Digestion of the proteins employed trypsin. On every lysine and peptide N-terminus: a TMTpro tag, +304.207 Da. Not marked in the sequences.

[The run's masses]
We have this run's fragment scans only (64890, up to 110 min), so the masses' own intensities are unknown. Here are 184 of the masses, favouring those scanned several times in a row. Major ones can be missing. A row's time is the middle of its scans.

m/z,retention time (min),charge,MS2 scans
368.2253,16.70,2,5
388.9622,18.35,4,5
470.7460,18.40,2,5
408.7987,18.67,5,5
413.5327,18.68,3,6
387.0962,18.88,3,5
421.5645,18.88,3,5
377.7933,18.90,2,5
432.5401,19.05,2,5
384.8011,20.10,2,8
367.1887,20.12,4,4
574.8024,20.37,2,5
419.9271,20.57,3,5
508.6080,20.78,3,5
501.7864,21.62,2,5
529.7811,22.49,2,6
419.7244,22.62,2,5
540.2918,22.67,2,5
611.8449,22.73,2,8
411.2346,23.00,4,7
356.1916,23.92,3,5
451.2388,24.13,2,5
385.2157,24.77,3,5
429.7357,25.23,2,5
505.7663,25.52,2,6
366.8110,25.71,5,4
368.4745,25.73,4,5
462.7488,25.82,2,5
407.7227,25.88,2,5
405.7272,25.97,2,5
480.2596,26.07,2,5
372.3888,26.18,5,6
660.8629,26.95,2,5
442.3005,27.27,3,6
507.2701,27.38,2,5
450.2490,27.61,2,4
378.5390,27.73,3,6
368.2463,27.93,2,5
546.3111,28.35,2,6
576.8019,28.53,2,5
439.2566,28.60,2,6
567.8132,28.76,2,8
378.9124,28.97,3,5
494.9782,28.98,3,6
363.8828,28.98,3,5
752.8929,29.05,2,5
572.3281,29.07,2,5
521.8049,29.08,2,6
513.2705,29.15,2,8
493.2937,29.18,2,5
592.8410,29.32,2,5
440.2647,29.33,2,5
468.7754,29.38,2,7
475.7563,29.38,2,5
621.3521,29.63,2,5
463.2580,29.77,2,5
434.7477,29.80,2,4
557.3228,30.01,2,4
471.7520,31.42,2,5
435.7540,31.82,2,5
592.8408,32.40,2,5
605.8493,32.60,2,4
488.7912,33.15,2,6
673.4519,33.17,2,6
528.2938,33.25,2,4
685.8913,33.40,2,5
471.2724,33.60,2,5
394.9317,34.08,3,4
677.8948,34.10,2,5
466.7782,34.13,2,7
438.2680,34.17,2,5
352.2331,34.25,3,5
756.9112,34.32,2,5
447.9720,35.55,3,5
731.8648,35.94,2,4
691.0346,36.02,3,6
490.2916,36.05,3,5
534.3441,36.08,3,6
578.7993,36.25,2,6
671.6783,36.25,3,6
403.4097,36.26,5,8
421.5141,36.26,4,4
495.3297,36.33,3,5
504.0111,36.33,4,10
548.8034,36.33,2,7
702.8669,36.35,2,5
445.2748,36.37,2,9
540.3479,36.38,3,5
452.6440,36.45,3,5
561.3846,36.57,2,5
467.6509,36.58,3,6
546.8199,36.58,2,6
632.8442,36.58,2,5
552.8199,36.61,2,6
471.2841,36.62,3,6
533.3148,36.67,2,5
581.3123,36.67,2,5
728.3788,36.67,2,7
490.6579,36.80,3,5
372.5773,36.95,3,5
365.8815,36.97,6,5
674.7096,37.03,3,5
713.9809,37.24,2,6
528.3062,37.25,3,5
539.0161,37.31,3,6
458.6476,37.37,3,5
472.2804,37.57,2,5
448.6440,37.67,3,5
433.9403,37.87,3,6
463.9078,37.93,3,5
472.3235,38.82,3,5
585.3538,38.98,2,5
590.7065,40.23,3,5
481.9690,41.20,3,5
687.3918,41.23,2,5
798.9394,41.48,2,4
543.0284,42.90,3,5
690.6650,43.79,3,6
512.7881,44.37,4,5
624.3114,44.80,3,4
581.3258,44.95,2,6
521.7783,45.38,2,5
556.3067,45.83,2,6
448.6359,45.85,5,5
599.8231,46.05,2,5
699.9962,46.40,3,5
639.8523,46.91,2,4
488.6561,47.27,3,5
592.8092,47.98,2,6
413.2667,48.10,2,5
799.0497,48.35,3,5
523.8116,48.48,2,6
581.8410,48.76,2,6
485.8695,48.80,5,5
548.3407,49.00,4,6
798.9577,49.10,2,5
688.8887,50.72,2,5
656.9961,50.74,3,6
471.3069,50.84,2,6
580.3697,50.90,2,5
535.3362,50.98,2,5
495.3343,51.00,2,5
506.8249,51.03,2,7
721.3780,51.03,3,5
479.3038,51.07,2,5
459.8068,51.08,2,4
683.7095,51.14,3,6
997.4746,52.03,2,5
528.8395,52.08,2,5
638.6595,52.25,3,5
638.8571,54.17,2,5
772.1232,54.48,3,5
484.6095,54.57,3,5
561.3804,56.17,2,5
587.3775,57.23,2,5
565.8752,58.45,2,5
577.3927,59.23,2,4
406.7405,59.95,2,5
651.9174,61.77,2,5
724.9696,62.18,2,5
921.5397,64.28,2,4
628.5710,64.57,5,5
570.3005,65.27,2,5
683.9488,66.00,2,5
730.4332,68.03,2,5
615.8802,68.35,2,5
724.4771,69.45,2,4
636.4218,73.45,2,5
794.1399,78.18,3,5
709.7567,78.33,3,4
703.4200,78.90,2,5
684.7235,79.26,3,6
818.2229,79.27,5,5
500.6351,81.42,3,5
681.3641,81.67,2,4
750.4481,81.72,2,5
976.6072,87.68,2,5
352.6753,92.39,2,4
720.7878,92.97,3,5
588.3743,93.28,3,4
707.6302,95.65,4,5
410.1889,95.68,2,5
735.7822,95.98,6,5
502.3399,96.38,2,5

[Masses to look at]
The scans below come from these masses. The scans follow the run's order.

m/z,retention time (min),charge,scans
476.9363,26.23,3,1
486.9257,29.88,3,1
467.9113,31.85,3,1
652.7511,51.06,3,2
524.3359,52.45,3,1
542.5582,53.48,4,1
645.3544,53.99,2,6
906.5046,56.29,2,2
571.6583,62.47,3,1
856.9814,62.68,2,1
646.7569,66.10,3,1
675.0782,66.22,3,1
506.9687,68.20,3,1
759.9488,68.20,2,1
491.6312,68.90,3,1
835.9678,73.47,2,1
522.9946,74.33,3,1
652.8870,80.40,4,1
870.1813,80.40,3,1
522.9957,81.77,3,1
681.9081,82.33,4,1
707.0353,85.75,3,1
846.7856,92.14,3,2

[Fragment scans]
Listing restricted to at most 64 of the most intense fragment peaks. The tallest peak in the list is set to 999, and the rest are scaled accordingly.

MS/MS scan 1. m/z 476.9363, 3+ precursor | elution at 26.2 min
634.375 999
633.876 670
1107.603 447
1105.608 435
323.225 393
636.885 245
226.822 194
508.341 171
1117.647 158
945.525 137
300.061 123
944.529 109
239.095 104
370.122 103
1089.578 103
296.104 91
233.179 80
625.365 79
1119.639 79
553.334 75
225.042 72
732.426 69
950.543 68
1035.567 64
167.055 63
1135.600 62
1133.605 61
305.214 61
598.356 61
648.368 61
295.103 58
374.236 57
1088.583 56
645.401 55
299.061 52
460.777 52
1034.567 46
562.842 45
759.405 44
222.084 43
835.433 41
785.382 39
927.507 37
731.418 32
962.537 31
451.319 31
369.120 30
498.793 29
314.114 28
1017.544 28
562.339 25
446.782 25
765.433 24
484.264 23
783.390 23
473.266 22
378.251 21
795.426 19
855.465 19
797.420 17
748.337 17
Sequences that fit: no peptide assigned

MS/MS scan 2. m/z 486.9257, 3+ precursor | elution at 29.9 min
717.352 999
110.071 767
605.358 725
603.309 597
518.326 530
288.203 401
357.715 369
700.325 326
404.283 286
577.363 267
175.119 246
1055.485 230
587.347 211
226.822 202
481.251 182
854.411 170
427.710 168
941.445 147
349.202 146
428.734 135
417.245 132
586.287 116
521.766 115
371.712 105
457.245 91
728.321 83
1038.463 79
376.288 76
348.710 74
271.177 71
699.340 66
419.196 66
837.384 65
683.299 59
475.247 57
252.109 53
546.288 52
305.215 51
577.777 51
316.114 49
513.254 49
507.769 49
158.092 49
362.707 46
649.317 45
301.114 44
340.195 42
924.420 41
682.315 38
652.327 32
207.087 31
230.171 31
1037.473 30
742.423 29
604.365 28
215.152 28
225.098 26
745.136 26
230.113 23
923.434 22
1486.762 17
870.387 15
Sequences that fit:
1. VNSHNGEELR | 0.99
Peak identities: imm(H) at 110.071; y1-NH3 at 158.092; y1 at 175.119; internal SH-H2O at 207.087; internal SH at 225.098; internal HN at 252.109; y2-NH3 at 271.177; y2 at 288.203; internal NGE at 301.114; intact tag at 305.215; internal GEE at 316.114; b4-H2O^2 at 362.707; b4^2 at 371.712; a1 at 376.288; b1 at 404.283; y3 at 417.245; y7-NH3^2 at 419.196; y7^2 at 427.710; b5^2 at 428.734; b6^2 at 457.245; prec-NH3^3 at 481.251; b7-NH3^2 at 513.254; b2 at 518.326; b7^2 at 521.766; y4 at 546.288; a3 at 577.363; b8-NH3^2 at 577.777; b8^2 at 586.287; b3-H2O at 587.347; y5 at 603.309; b3 at 605.358; y6-H2O at 699.340; y6-NH3 at 700.325; y6 at 717.352; b4 at 742.423; y7-NH3 at 837.384; y7 at 854.411; y8-H2O at 923.434; y8-NH3 at 924.420; y8 at 941.445; y9-H2O at 1037.473; y9-NH3 at 1038.463; y9 at 1055.485

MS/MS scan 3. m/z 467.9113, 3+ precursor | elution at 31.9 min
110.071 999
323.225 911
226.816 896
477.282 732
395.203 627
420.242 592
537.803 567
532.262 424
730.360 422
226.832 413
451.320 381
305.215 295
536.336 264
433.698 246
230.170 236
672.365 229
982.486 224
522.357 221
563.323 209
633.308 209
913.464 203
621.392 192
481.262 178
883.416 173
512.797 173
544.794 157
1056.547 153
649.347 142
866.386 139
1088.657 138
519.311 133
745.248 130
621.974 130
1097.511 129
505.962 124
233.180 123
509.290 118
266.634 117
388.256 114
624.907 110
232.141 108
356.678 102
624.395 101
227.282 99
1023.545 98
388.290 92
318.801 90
Sequences that fit:
1. DVH(+15.99)PTHYGR | 0.90
Peak identities: imm(H) at 110.071; y2 at 232.141; y4^2 at 266.634; intact tag at 305.215; y6-H2O^2 at 356.678; y3 at 395.203; b1 at 420.242; y7-NH3^2 at 433.698; b2 at 519.311; y4 at 532.262; y5 at 633.308; b3 at 672.365; y6 at 730.360; y7-NH3 at 866.386; y7 at 883.416; y8 at 982.486

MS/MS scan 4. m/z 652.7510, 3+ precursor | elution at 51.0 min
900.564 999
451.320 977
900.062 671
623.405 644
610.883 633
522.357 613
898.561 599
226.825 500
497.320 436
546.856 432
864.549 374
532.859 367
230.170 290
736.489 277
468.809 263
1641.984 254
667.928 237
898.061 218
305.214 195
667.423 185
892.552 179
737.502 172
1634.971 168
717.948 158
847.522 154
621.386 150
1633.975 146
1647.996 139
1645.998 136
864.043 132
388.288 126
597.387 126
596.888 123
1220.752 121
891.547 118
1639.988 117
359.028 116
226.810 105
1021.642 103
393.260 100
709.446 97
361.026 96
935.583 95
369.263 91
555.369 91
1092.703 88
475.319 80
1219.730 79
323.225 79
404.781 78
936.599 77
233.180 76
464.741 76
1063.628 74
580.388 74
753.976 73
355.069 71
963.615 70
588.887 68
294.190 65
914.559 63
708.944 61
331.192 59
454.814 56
Sequences that fit:
1. KAQGVQLTAK | 0.99
Peak identities: intact tag at 305.214; b1^2 at 369.263; b2^2 at 404.781; y1 at 451.320; b3^2 at 468.809; b4^2 at 497.320; y2 at 522.357; b5^2 at 546.856; b6^2 at 610.883; y3 at 623.405; b7^2 at 667.423; b7^2 13C at 667.928; b8-H2O^2 at 708.944; b8-H2O^2 13C at 709.446; b8^2 at 717.948; y4 at 736.489; y5-NH3 at 847.522; y5 at 864.549; y6 at 963.615; b5 at 1092.703; y9 at 1219.730; b6 at 1220.752

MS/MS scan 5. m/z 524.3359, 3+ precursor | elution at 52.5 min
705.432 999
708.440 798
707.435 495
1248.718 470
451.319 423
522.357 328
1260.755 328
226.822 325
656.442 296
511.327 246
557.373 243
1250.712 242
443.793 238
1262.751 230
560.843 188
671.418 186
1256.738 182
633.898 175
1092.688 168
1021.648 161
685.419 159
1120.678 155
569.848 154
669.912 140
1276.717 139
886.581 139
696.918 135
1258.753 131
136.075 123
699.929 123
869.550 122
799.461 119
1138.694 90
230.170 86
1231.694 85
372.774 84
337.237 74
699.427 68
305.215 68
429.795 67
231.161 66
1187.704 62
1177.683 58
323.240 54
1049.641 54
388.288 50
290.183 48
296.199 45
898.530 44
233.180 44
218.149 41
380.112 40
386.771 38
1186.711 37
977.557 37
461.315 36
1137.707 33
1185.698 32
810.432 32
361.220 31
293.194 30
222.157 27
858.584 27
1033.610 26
Sequences that fit:
1. RIVVNYAK | 0.99
Peak identities: imm(Y) at 136.075; b1^2 at 231.161; intact tag at 305.215; b3^2 at 337.237; b4^2 at 386.771; b5^2 at 443.793; y1 at 451.319; b1 at 461.315; y2 at 522.357; b2-NH3 at 557.373; b7^2 at 560.843; b3-NH3 at 656.442; y3 at 685.419; y4 at 799.461; a5 at 858.584; b5-NH3 at 869.550; b5 at 886.581; y5 at 898.530; a6 at 1021.648; b6 at 1049.641; a7 at 1092.688; b7 at 1120.678

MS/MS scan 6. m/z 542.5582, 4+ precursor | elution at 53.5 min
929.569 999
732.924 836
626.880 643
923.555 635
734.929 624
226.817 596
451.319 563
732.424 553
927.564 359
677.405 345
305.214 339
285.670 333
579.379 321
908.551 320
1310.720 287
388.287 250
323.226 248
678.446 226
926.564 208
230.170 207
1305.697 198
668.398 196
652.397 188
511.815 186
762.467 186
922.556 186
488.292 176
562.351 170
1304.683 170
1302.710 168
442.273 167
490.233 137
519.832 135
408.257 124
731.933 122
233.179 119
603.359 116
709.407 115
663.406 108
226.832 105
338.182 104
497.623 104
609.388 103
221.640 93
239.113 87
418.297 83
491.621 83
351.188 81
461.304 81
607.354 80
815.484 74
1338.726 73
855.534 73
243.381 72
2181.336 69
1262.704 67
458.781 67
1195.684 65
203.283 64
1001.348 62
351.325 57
Sequences that fit:
1. HAGMYDFKTGK | 0.90
Peak identities: b1^2 at 221.640; b3^2 at 285.670; intact tag at 305.214; b4^2 at 351.188; b1 at 442.273; y1 at 451.319; b6^2 at 490.233; y3 at 609.388; y6^2 at 652.397

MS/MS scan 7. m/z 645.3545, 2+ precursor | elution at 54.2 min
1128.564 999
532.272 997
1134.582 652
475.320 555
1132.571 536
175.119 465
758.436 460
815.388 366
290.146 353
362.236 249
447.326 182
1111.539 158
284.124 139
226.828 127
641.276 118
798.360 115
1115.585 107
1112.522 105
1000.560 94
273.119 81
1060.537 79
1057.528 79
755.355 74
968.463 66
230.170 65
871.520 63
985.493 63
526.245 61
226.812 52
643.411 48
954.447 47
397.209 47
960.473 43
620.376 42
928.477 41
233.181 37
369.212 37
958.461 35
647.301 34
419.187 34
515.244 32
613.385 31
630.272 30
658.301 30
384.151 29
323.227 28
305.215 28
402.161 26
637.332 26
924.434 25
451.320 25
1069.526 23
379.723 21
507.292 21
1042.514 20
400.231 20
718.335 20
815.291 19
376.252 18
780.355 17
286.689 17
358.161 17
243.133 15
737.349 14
Sequences that fit:
1. GIPADLEDR | 0.99
Peak identities: y1 at 175.119; internal LE at 243.133; y2-NH3 at 273.119; internal PAD at 284.124; y2 at 290.146; intact tag at 305.215; internal DLE at 358.161; b1 at 362.236; internal IPAD at 397.209; y3-NH3 at 402.161; y3 at 419.187; a2 at 447.326; b2 at 475.320; y4-NH3 at 515.244; y4 at 532.272; y5-NH3 at 630.272; internal PADLED at 641.276; b4 at 643.411; y5 at 647.301; y6 at 718.335; b5 at 758.436; y7-NH3 at 798.360; y7 at 815.388; b6 at 871.520; y8 at 928.477; b7 at 1000.560; b8 at 1115.585

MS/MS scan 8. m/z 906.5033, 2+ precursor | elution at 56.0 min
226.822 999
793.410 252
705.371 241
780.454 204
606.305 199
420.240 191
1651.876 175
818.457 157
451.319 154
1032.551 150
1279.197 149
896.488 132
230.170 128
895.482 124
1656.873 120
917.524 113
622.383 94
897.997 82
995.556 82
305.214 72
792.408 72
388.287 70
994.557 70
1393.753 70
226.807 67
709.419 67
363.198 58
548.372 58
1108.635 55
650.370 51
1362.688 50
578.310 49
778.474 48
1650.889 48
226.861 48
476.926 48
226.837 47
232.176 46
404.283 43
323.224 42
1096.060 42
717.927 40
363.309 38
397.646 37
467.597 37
Sequences that fit:
1. N(+0.98)GEVLVDASGNK | 0.99
Peak identities: intact tag at 305.214; b1 at 420.240; y1 at 451.319; a3 at 578.310; b3 at 606.305; y3 at 622.383; b4 at 705.371; y4 at 709.419; y5 at 780.454; b5 at 818.457; y6 at 895.482; y6 13C at 896.488; prec-NH3^2 at 897.997; b6 at 917.524; y7 at 994.557; y7 13C at 995.556; b7 at 1032.551

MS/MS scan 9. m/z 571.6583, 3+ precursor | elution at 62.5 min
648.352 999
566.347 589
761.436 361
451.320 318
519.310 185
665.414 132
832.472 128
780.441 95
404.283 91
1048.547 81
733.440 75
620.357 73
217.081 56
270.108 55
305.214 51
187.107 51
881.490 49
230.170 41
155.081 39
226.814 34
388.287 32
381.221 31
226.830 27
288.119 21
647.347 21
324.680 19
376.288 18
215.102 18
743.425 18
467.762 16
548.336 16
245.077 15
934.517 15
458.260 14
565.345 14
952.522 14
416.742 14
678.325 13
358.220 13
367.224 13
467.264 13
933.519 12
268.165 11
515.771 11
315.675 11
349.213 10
Sequences that fit:
1. VDEIATDVDK | 0.99
Peak identities: internal DV-CO at 187.107; internal DV at 215.102; internal TD at 217.081; internal DE at 245.077; internal ATD-H2O at 270.108; internal ATD at 288.119; intact tag at 305.214; a1 at 376.288; b1 at 404.283; y1 at 451.320; y6-H2O^2 at 467.762; b2 at 519.310; y2-H2O at 548.336; y2 at 566.347; a3 at 620.357; b3 at 648.352; y3 at 665.414; a4 at 733.440; b4-H2O at 743.425; b4 at 761.436; y4 at 780.441; b5 at 832.472; y5 at 881.490; b6 at 933.519; y6-H2O at 934.517; y6 at 952.522; b7 at 1048.547

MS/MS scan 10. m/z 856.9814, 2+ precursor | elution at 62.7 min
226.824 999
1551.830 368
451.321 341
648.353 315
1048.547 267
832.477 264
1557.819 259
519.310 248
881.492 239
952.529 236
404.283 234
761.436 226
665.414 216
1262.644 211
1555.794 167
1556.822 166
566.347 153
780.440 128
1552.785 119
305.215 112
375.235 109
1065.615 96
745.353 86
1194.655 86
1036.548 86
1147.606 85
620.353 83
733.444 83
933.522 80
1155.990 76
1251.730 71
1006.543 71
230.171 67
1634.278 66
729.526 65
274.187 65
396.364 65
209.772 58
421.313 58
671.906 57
Same neutral mass as scan 9, at another charge and at about the same time. The peaks in common include that scan's b6, b7, y1, y2, y3, y4, y5 and y6.
Sequences that fit:
1. VDEIATDVDK | 0.99
Peak identities: intact tag at 305.215; b1 at 404.283; y1 at 451.321; b2 at 519.310; y2 at 566.347; a3 at 620.353; b3 at 648.353; y3 at 665.414; a4 at 733.444; b4 at 761.436; y4 at 780.440; b5 at 832.477; y5 at 881.492; b6 at 933.522; y6 at 952.529; b7 at 1048.547; y7 at 1065.615; y8 at 1194.655; b9 at 1262.644

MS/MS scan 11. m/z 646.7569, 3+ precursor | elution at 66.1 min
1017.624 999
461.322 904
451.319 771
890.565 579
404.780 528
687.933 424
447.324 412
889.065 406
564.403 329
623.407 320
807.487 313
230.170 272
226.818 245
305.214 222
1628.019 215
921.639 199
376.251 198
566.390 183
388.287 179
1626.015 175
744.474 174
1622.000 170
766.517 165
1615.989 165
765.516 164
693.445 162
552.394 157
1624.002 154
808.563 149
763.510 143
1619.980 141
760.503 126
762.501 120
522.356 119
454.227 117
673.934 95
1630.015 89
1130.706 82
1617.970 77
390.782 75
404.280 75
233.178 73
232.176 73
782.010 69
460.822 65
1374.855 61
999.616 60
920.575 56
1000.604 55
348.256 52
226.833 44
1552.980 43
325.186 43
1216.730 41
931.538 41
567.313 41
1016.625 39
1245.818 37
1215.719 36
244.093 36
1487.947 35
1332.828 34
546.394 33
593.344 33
Sequences that fit:
1. AKIPLNEIK | 0.99
Peak identities: internal NE at 244.093; intact tag at 305.214; internal PLN at 325.186; a1 at 348.256; b1 at 376.251; b2^2 at 404.780; y1 at 451.319; internal PLNE at 454.227; b3^2 at 461.322; y2-H2O at 546.394; y2 at 564.403; b5^2 at 566.390; internal PLNEI at 567.313; b6^2 at 623.407; b7^2 at 687.933; y3 at 693.445; b8^2 at 744.474; y8^2 at 782.010; y4 at 807.487; y5 at 920.575; b3 at 921.639; y6-H2O at 999.616; y6-NH3 at 1000.604; y6 at 1017.624; y7 at 1130.706; b6 at 1245.818; b7 at 1374.855; b8 at 1487.947

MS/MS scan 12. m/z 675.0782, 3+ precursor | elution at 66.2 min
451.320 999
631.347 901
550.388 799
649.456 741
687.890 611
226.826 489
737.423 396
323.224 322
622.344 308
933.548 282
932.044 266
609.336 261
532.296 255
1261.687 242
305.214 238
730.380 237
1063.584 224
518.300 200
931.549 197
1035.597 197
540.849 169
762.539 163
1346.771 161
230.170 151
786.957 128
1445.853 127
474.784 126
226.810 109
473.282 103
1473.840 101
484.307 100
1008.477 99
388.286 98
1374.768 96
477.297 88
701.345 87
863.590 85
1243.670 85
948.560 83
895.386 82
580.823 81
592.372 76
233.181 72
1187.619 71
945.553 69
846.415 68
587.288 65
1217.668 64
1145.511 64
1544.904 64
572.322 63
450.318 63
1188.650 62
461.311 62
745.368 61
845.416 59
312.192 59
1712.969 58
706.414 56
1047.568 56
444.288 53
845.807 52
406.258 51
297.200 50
Sequences that fit:
1. RPLSSMSPTIVVK | 0.99
Peak identities: intact tag at 305.214; internal PTI at 312.192; y1 at 451.320; b1 at 461.311; b7^2 at 532.296; y2 at 550.388; b8^2 at 580.823; b9-H2O^2 at 622.344; b9^2 at 631.347; y3 at 649.456; b10^2 at 687.890; b11^2 at 737.423; y4 at 762.539; b12^2 at 786.957; y5 at 863.590; a7 at 1035.597; b7 at 1063.584; b9-H2O at 1243.670; b9 at 1261.687; a10 at 1346.771; b10 at 1374.768; a11 at 1445.853; b11 at 1473.840; y12-H2O at 1544.904

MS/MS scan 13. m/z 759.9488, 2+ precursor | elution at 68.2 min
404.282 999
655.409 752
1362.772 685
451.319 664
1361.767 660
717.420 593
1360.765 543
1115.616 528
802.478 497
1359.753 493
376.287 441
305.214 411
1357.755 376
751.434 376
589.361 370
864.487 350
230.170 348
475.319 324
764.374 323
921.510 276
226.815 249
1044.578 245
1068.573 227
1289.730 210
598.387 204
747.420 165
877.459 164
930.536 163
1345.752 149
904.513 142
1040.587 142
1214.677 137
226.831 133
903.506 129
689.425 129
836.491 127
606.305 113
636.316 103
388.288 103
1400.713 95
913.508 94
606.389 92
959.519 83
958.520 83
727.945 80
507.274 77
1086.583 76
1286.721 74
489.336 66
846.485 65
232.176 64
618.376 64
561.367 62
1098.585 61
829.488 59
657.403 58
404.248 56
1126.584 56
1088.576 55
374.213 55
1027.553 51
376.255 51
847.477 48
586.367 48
Sequences that fit:
1. VANQFGFK | 0.99
Peak identities: intact tag at 305.214; a1 at 376.287; b1 at 404.282; y1 at 451.319; b2 at 475.319; a3 at 561.367; b3 at 589.361; y2 at 598.387; y3 at 655.409; a4 at 689.425; b4 at 717.420; prec-NH3^2 at 751.434; y4 at 802.478; a5 at 836.491; b5-H2O at 846.485; b5 at 864.487; b6-H2O at 903.506; b6-H2O 13C at 904.513; y5-NH3 at 913.508; b6 at 921.510; y5 at 930.536; y6-NH3 at 1027.553; a7 at 1040.587; y6 at 1044.578; b7 at 1068.573; y7-NH3 at 1098.585; y7 at 1115.616

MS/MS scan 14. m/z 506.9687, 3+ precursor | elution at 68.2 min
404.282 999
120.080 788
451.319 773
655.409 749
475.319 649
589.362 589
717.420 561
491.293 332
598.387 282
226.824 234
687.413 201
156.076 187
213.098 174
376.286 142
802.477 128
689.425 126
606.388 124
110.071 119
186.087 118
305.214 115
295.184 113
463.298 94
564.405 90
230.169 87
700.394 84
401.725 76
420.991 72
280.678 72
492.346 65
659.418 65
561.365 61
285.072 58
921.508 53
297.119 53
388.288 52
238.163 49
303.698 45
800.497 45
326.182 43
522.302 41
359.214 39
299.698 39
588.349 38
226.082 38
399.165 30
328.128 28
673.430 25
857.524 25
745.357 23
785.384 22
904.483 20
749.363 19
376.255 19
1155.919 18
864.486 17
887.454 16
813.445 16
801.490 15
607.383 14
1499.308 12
The same neutral mass as scan 13, in a different charge state and at about the same time. Recurring here: that scan's b3, b4, b5, b6, y1, y2, y3 and y4.
Sequences that fit:
1. VANQFGFK | 0.99
Peak identities: imm(F) at 120.080; internal AN at 186.087; y2^2 at 299.698; intact tag at 305.214; a1 at 376.286; b1 at 404.282; y1 at 451.319; b2 at 475.319; a3 at 561.365; b3 at 589.362; y2 at 598.387; y3 at 655.409; a4 at 689.425; b4-NH3 at 700.394; b4 at 717.420; y4 at 802.477; b5 at 864.486; b6-NH3 at 904.483; b6 at 921.508

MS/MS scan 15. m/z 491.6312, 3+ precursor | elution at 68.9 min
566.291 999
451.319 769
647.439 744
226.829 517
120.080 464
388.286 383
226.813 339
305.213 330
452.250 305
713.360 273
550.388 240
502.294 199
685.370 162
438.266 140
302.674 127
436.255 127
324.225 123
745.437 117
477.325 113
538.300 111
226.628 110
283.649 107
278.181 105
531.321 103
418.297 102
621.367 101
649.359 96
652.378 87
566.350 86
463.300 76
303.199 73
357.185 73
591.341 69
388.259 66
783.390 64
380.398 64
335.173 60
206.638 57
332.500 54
Sequences that fit:
1. M(+15.99)NFLPVK | 0.99
Peak identities: imm(F) at 120.080; intact tag at 305.213; y3^2 at 324.225; y1 at 451.319; b1 at 452.250; b2-CH4SO at 502.294; a2 at 538.300; y2 at 550.388; b2 at 566.291; y3 at 647.439; b3-CH4SO at 649.359; a3 at 685.370; b3 at 713.360

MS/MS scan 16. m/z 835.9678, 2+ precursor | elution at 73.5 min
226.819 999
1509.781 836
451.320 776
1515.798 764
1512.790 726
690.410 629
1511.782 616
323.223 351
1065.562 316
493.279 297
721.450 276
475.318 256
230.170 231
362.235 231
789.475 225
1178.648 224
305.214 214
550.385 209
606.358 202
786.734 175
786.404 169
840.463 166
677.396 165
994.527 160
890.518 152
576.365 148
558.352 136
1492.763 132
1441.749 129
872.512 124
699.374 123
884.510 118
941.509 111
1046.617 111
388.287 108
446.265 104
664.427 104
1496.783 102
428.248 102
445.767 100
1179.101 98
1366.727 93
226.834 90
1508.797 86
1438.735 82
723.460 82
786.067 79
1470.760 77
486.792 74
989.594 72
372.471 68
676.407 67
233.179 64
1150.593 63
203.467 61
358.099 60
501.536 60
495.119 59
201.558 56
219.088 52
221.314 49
Sequences that fit:
1. GMLAYTVASQGLR | 0.99
Peak identities: intact tag at 305.214; b1 at 362.235; b2 at 493.279; b3 at 606.358; b4 at 677.396; b5 at 840.463; b6 at 941.509; y9 at 994.527; y10 at 1065.562; y11 at 1178.648

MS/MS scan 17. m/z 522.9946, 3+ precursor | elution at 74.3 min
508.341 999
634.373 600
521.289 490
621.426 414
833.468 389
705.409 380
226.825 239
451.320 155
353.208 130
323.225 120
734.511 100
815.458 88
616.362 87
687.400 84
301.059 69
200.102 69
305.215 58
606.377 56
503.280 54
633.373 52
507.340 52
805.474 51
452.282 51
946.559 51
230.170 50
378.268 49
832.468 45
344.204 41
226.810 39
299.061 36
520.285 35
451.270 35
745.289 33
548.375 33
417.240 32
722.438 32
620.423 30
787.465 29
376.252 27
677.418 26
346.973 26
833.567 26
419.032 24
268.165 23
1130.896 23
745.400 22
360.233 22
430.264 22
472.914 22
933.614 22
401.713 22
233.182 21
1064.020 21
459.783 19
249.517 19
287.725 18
Sequences that fit:
1. TDIAQLLGK | 0.99
Peak identities: internal AQ at 200.102; intact tag at 305.215; a1 at 378.268; y1 at 451.320; b2-H2O at 503.280; y2 at 508.341; b2 at 521.289; a3 at 606.377; b3-H2O at 616.362; y3 at 621.426; b3 at 634.373; a4 at 677.418; b4-H2O at 687.400; b4 at 705.409; y4 at 734.511; a5 at 805.474; b5-H2O at 815.458; b5 at 833.468; b6 at 946.559

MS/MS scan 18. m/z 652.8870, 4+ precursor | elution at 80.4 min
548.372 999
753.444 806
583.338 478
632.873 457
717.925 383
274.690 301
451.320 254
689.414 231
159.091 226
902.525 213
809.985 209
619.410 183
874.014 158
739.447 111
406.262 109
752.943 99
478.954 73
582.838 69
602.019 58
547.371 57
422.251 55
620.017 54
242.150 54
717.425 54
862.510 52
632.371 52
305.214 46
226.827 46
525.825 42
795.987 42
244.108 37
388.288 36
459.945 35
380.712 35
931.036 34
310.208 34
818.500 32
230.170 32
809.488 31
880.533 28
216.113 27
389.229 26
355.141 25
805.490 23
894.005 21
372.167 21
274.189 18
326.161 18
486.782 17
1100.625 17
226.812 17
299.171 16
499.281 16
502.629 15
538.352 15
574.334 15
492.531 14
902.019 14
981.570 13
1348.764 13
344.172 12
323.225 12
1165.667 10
Sequences that fit:
1. TPDKDVIGAIQGWAPK | 0.99
Peak identities: imm(W) at 159.091; internal GW-CO at 216.113; internal IQ at 242.150; internal GW at 244.108; y2^2 at 274.690; internal IQG at 299.171; intact tag at 305.214; y3^2 at 310.208; internal QGW at 372.167; b1 at 406.262; y1 at 451.320; b4^2 at 525.825; y2 at 548.372; b5-H2O^2 at 574.334; b5^2 at 583.338; y3 at 619.410; b6^2 at 632.873; b7^2 at 689.414; b8^2 at 717.925; b9^2 at 753.444; y4 at 805.490; b10^2 at 809.985; y5 at 862.510; b11^2 at 874.014; b12-NH3^2 at 894.005; b12^2 at 902.525; b5 at 1165.667

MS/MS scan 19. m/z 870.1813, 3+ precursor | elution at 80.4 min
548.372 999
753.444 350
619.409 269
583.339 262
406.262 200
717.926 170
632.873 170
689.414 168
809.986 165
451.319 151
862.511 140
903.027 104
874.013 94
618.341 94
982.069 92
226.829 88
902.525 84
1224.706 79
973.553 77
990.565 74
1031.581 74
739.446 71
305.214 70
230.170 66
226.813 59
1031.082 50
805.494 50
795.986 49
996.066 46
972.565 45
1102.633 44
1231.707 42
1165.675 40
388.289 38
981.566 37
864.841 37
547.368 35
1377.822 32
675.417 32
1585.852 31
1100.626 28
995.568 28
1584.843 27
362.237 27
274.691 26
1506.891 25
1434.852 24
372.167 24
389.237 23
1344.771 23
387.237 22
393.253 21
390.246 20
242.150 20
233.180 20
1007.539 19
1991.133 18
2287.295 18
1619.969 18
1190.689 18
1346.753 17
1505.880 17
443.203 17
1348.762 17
Same neutral mass as scan 18, in a different charge state and at about the same time. Recurring here: scan 18's b11^2, b12^2, y1, y2, y2^2, y3, y4 and y5.
Sequences that fit:
1. TPDKDVIGAIQGWAPK | 0.99
Peak identities: internal IQ at 242.150; y2^2 at 274.691; intact tag at 305.214; internal QGW at 372.167; b1 at 406.262; internal QGWA at 443.203; y1 at 451.319; y2 at 548.372; b5^2 at 583.339; b3 at 618.341; y3 at 619.409; b6^2 at 632.873; b7^2 at 689.414; b8^2 at 717.926; b9^2 at 753.444; y4 at 805.494; b10^2 at 809.986; y5 at 862.511; b11^2 at 874.013; b12^2 at 902.525; b12^2 13C at 903.027; internal PDKDVI at 972.565; y6 at 990.565; b13^2 at 995.568; b13^2 13C at 996.066; b14^2 at 1031.082; b14^2 13C at 1031.581; b5 at 1165.675; y9 at 1231.707; b7 at 1377.822; b8 at 1434.852; b9 at 1505.880; b9 13C at 1506.891

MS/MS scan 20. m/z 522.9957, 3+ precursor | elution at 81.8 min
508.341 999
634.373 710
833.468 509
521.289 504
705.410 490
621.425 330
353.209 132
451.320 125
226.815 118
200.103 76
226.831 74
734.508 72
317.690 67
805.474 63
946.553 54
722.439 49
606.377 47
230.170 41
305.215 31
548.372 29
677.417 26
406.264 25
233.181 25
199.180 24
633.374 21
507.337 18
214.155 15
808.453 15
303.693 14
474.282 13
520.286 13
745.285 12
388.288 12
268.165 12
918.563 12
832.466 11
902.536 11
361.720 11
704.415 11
The same precursor as scan 17, but 7 min later. Shared peaks include that scan's b3, b4, b5, b6, y1, y2, y3 and y4.
Sequences that fit:
1. TDIAQLLGK | 0.99
Peak identities: internal AQ at 200.103; intact tag at 305.215; b1 at 406.264; y1 at 451.320; y2 at 508.341; b2 at 521.289; a3 at 606.377; y3 at 621.425; b3 at 634.373; a4 at 677.417; b4 at 705.410; y4 at 734.508; a5 at 805.474; b5 at 833.468; a6 at 918.563; b6 at 946.553

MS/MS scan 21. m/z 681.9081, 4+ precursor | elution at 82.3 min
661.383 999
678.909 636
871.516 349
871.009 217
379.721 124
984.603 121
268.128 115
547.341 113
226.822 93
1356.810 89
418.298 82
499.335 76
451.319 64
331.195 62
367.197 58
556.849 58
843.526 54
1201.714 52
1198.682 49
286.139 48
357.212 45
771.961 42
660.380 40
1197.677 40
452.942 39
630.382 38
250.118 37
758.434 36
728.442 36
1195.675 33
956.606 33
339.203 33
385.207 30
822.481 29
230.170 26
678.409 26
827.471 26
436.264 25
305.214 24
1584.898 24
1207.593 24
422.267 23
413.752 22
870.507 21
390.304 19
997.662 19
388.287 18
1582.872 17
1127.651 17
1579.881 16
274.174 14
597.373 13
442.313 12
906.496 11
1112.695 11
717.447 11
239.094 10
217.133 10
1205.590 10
Sequences that fit:
1. IENPLLPTSVPFDNKK | 0.99
Peak identities: internal PTS-H2O at 268.128; internal PTS at 286.139; intact tag at 305.214; internal PTSV at 385.207; a1 at 390.304; b1 at 418.298; y2^2 at 442.313; y1 at 451.319; y6^3 at 452.942; y3^2 at 499.335; b2 at 547.341; y4^2 at 556.849; y5^2 at 630.382; b3 at 661.383; y6^2 at 678.909; y7^2 at 728.442; b4 at 758.434; y8^2 at 771.961; y9^2 at 822.481; a5 at 843.526; y10^2 at 871.009; b5 at 871.516; internal PFDNK at 906.496; a6 at 956.606; b6 at 984.603; y3 at 997.662; y4 at 1112.695; y6 at 1356.810

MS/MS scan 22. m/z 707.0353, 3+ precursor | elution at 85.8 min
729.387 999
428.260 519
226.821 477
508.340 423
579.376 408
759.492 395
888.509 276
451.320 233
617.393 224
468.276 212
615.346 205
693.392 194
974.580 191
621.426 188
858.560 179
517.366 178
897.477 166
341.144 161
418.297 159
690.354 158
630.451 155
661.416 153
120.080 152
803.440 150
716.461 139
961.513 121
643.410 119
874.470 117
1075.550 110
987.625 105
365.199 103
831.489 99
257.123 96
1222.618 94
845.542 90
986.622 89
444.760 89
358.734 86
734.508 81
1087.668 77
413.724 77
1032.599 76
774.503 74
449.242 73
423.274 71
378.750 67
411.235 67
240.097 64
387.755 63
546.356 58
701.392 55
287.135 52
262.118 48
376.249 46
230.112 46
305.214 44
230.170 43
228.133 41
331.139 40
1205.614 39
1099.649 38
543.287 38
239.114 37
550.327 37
Sequences that fit:
1. YFNPAFNSAIFDGPVR | 0.99
Peak identities: imm(F) at 120.080; intact tag at 305.214; y4-NH3 at 411.235; y4 at 428.260; b1 at 468.276; y5 at 543.287; b2 at 615.346; y6 at 690.354; a3 at 701.392; b3 at 729.387; y7 at 803.440; y8 at 874.470; b5 at 897.477; y9 at 961.513; y10 at 1075.550; y11 at 1222.618

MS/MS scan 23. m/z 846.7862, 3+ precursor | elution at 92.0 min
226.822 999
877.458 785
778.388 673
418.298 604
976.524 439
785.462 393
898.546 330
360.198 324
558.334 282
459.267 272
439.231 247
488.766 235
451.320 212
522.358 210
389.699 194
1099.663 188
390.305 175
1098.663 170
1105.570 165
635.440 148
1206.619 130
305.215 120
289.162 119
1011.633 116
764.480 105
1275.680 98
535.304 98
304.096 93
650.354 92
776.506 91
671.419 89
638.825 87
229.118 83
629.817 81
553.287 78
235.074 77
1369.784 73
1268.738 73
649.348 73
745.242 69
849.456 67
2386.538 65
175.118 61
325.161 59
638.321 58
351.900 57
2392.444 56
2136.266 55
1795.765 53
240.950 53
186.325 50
Sequences that fit:
1. TENEVVETSM(+15.99)SLLNLVVANR | 0.99
Peak identities: y1 at 175.118; internal EV at 229.118; internal SM(+15.99) at 235.074; y2 at 289.162; intact tag at 305.215; y3 at 360.198; y4 at 459.267; b2 at 535.304; y5 at 558.334; b3 at 649.348; y6 at 671.419; b4 at 778.388; y7 at 785.462; b5 at 877.458; y8 at 898.546; b6 at 976.524; y9 at 1011.633; y10 at 1098.663; y10 13C at 1099.663; b7 at 1105.570; b8 at 1206.619; y12-CH4SO at 1268.738; y13-CH4SO at 1369.784

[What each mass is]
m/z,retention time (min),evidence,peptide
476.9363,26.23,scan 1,unknown
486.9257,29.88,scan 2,VNSHNGEELR
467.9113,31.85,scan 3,DVH(+15.99)PTHYGR
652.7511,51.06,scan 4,KAQGVQLTAK
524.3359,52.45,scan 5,RIVVNYAK
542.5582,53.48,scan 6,HAGMYDFKTGK
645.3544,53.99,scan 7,GIPADLEDR
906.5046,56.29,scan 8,N(+0.98)GEVLVDASGNK
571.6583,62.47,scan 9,VDEIATDVDK
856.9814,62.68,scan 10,VDEIATDVDK
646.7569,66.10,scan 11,AKIPLNEIK
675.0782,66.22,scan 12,RPLSSMSPTIVVK
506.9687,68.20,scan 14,VANQFGFK
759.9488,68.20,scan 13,VANQFGFK
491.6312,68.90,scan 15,M(+15.99)NFLPVK
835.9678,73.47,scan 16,GMLAYTVASQGLR
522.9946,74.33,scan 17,TDIAQLLGK
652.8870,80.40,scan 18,TPDKDVIGAIQGWAPK
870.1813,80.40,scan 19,TPDKDVIGAIQGWAPK
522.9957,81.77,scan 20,TDIAQLLGK
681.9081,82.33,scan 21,IENPLLPTSVPFDNKK
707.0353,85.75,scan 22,YFNPAFNSAIFDGPVR
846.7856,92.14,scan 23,TENEVVETSM(+15.99)SLLNLVVANR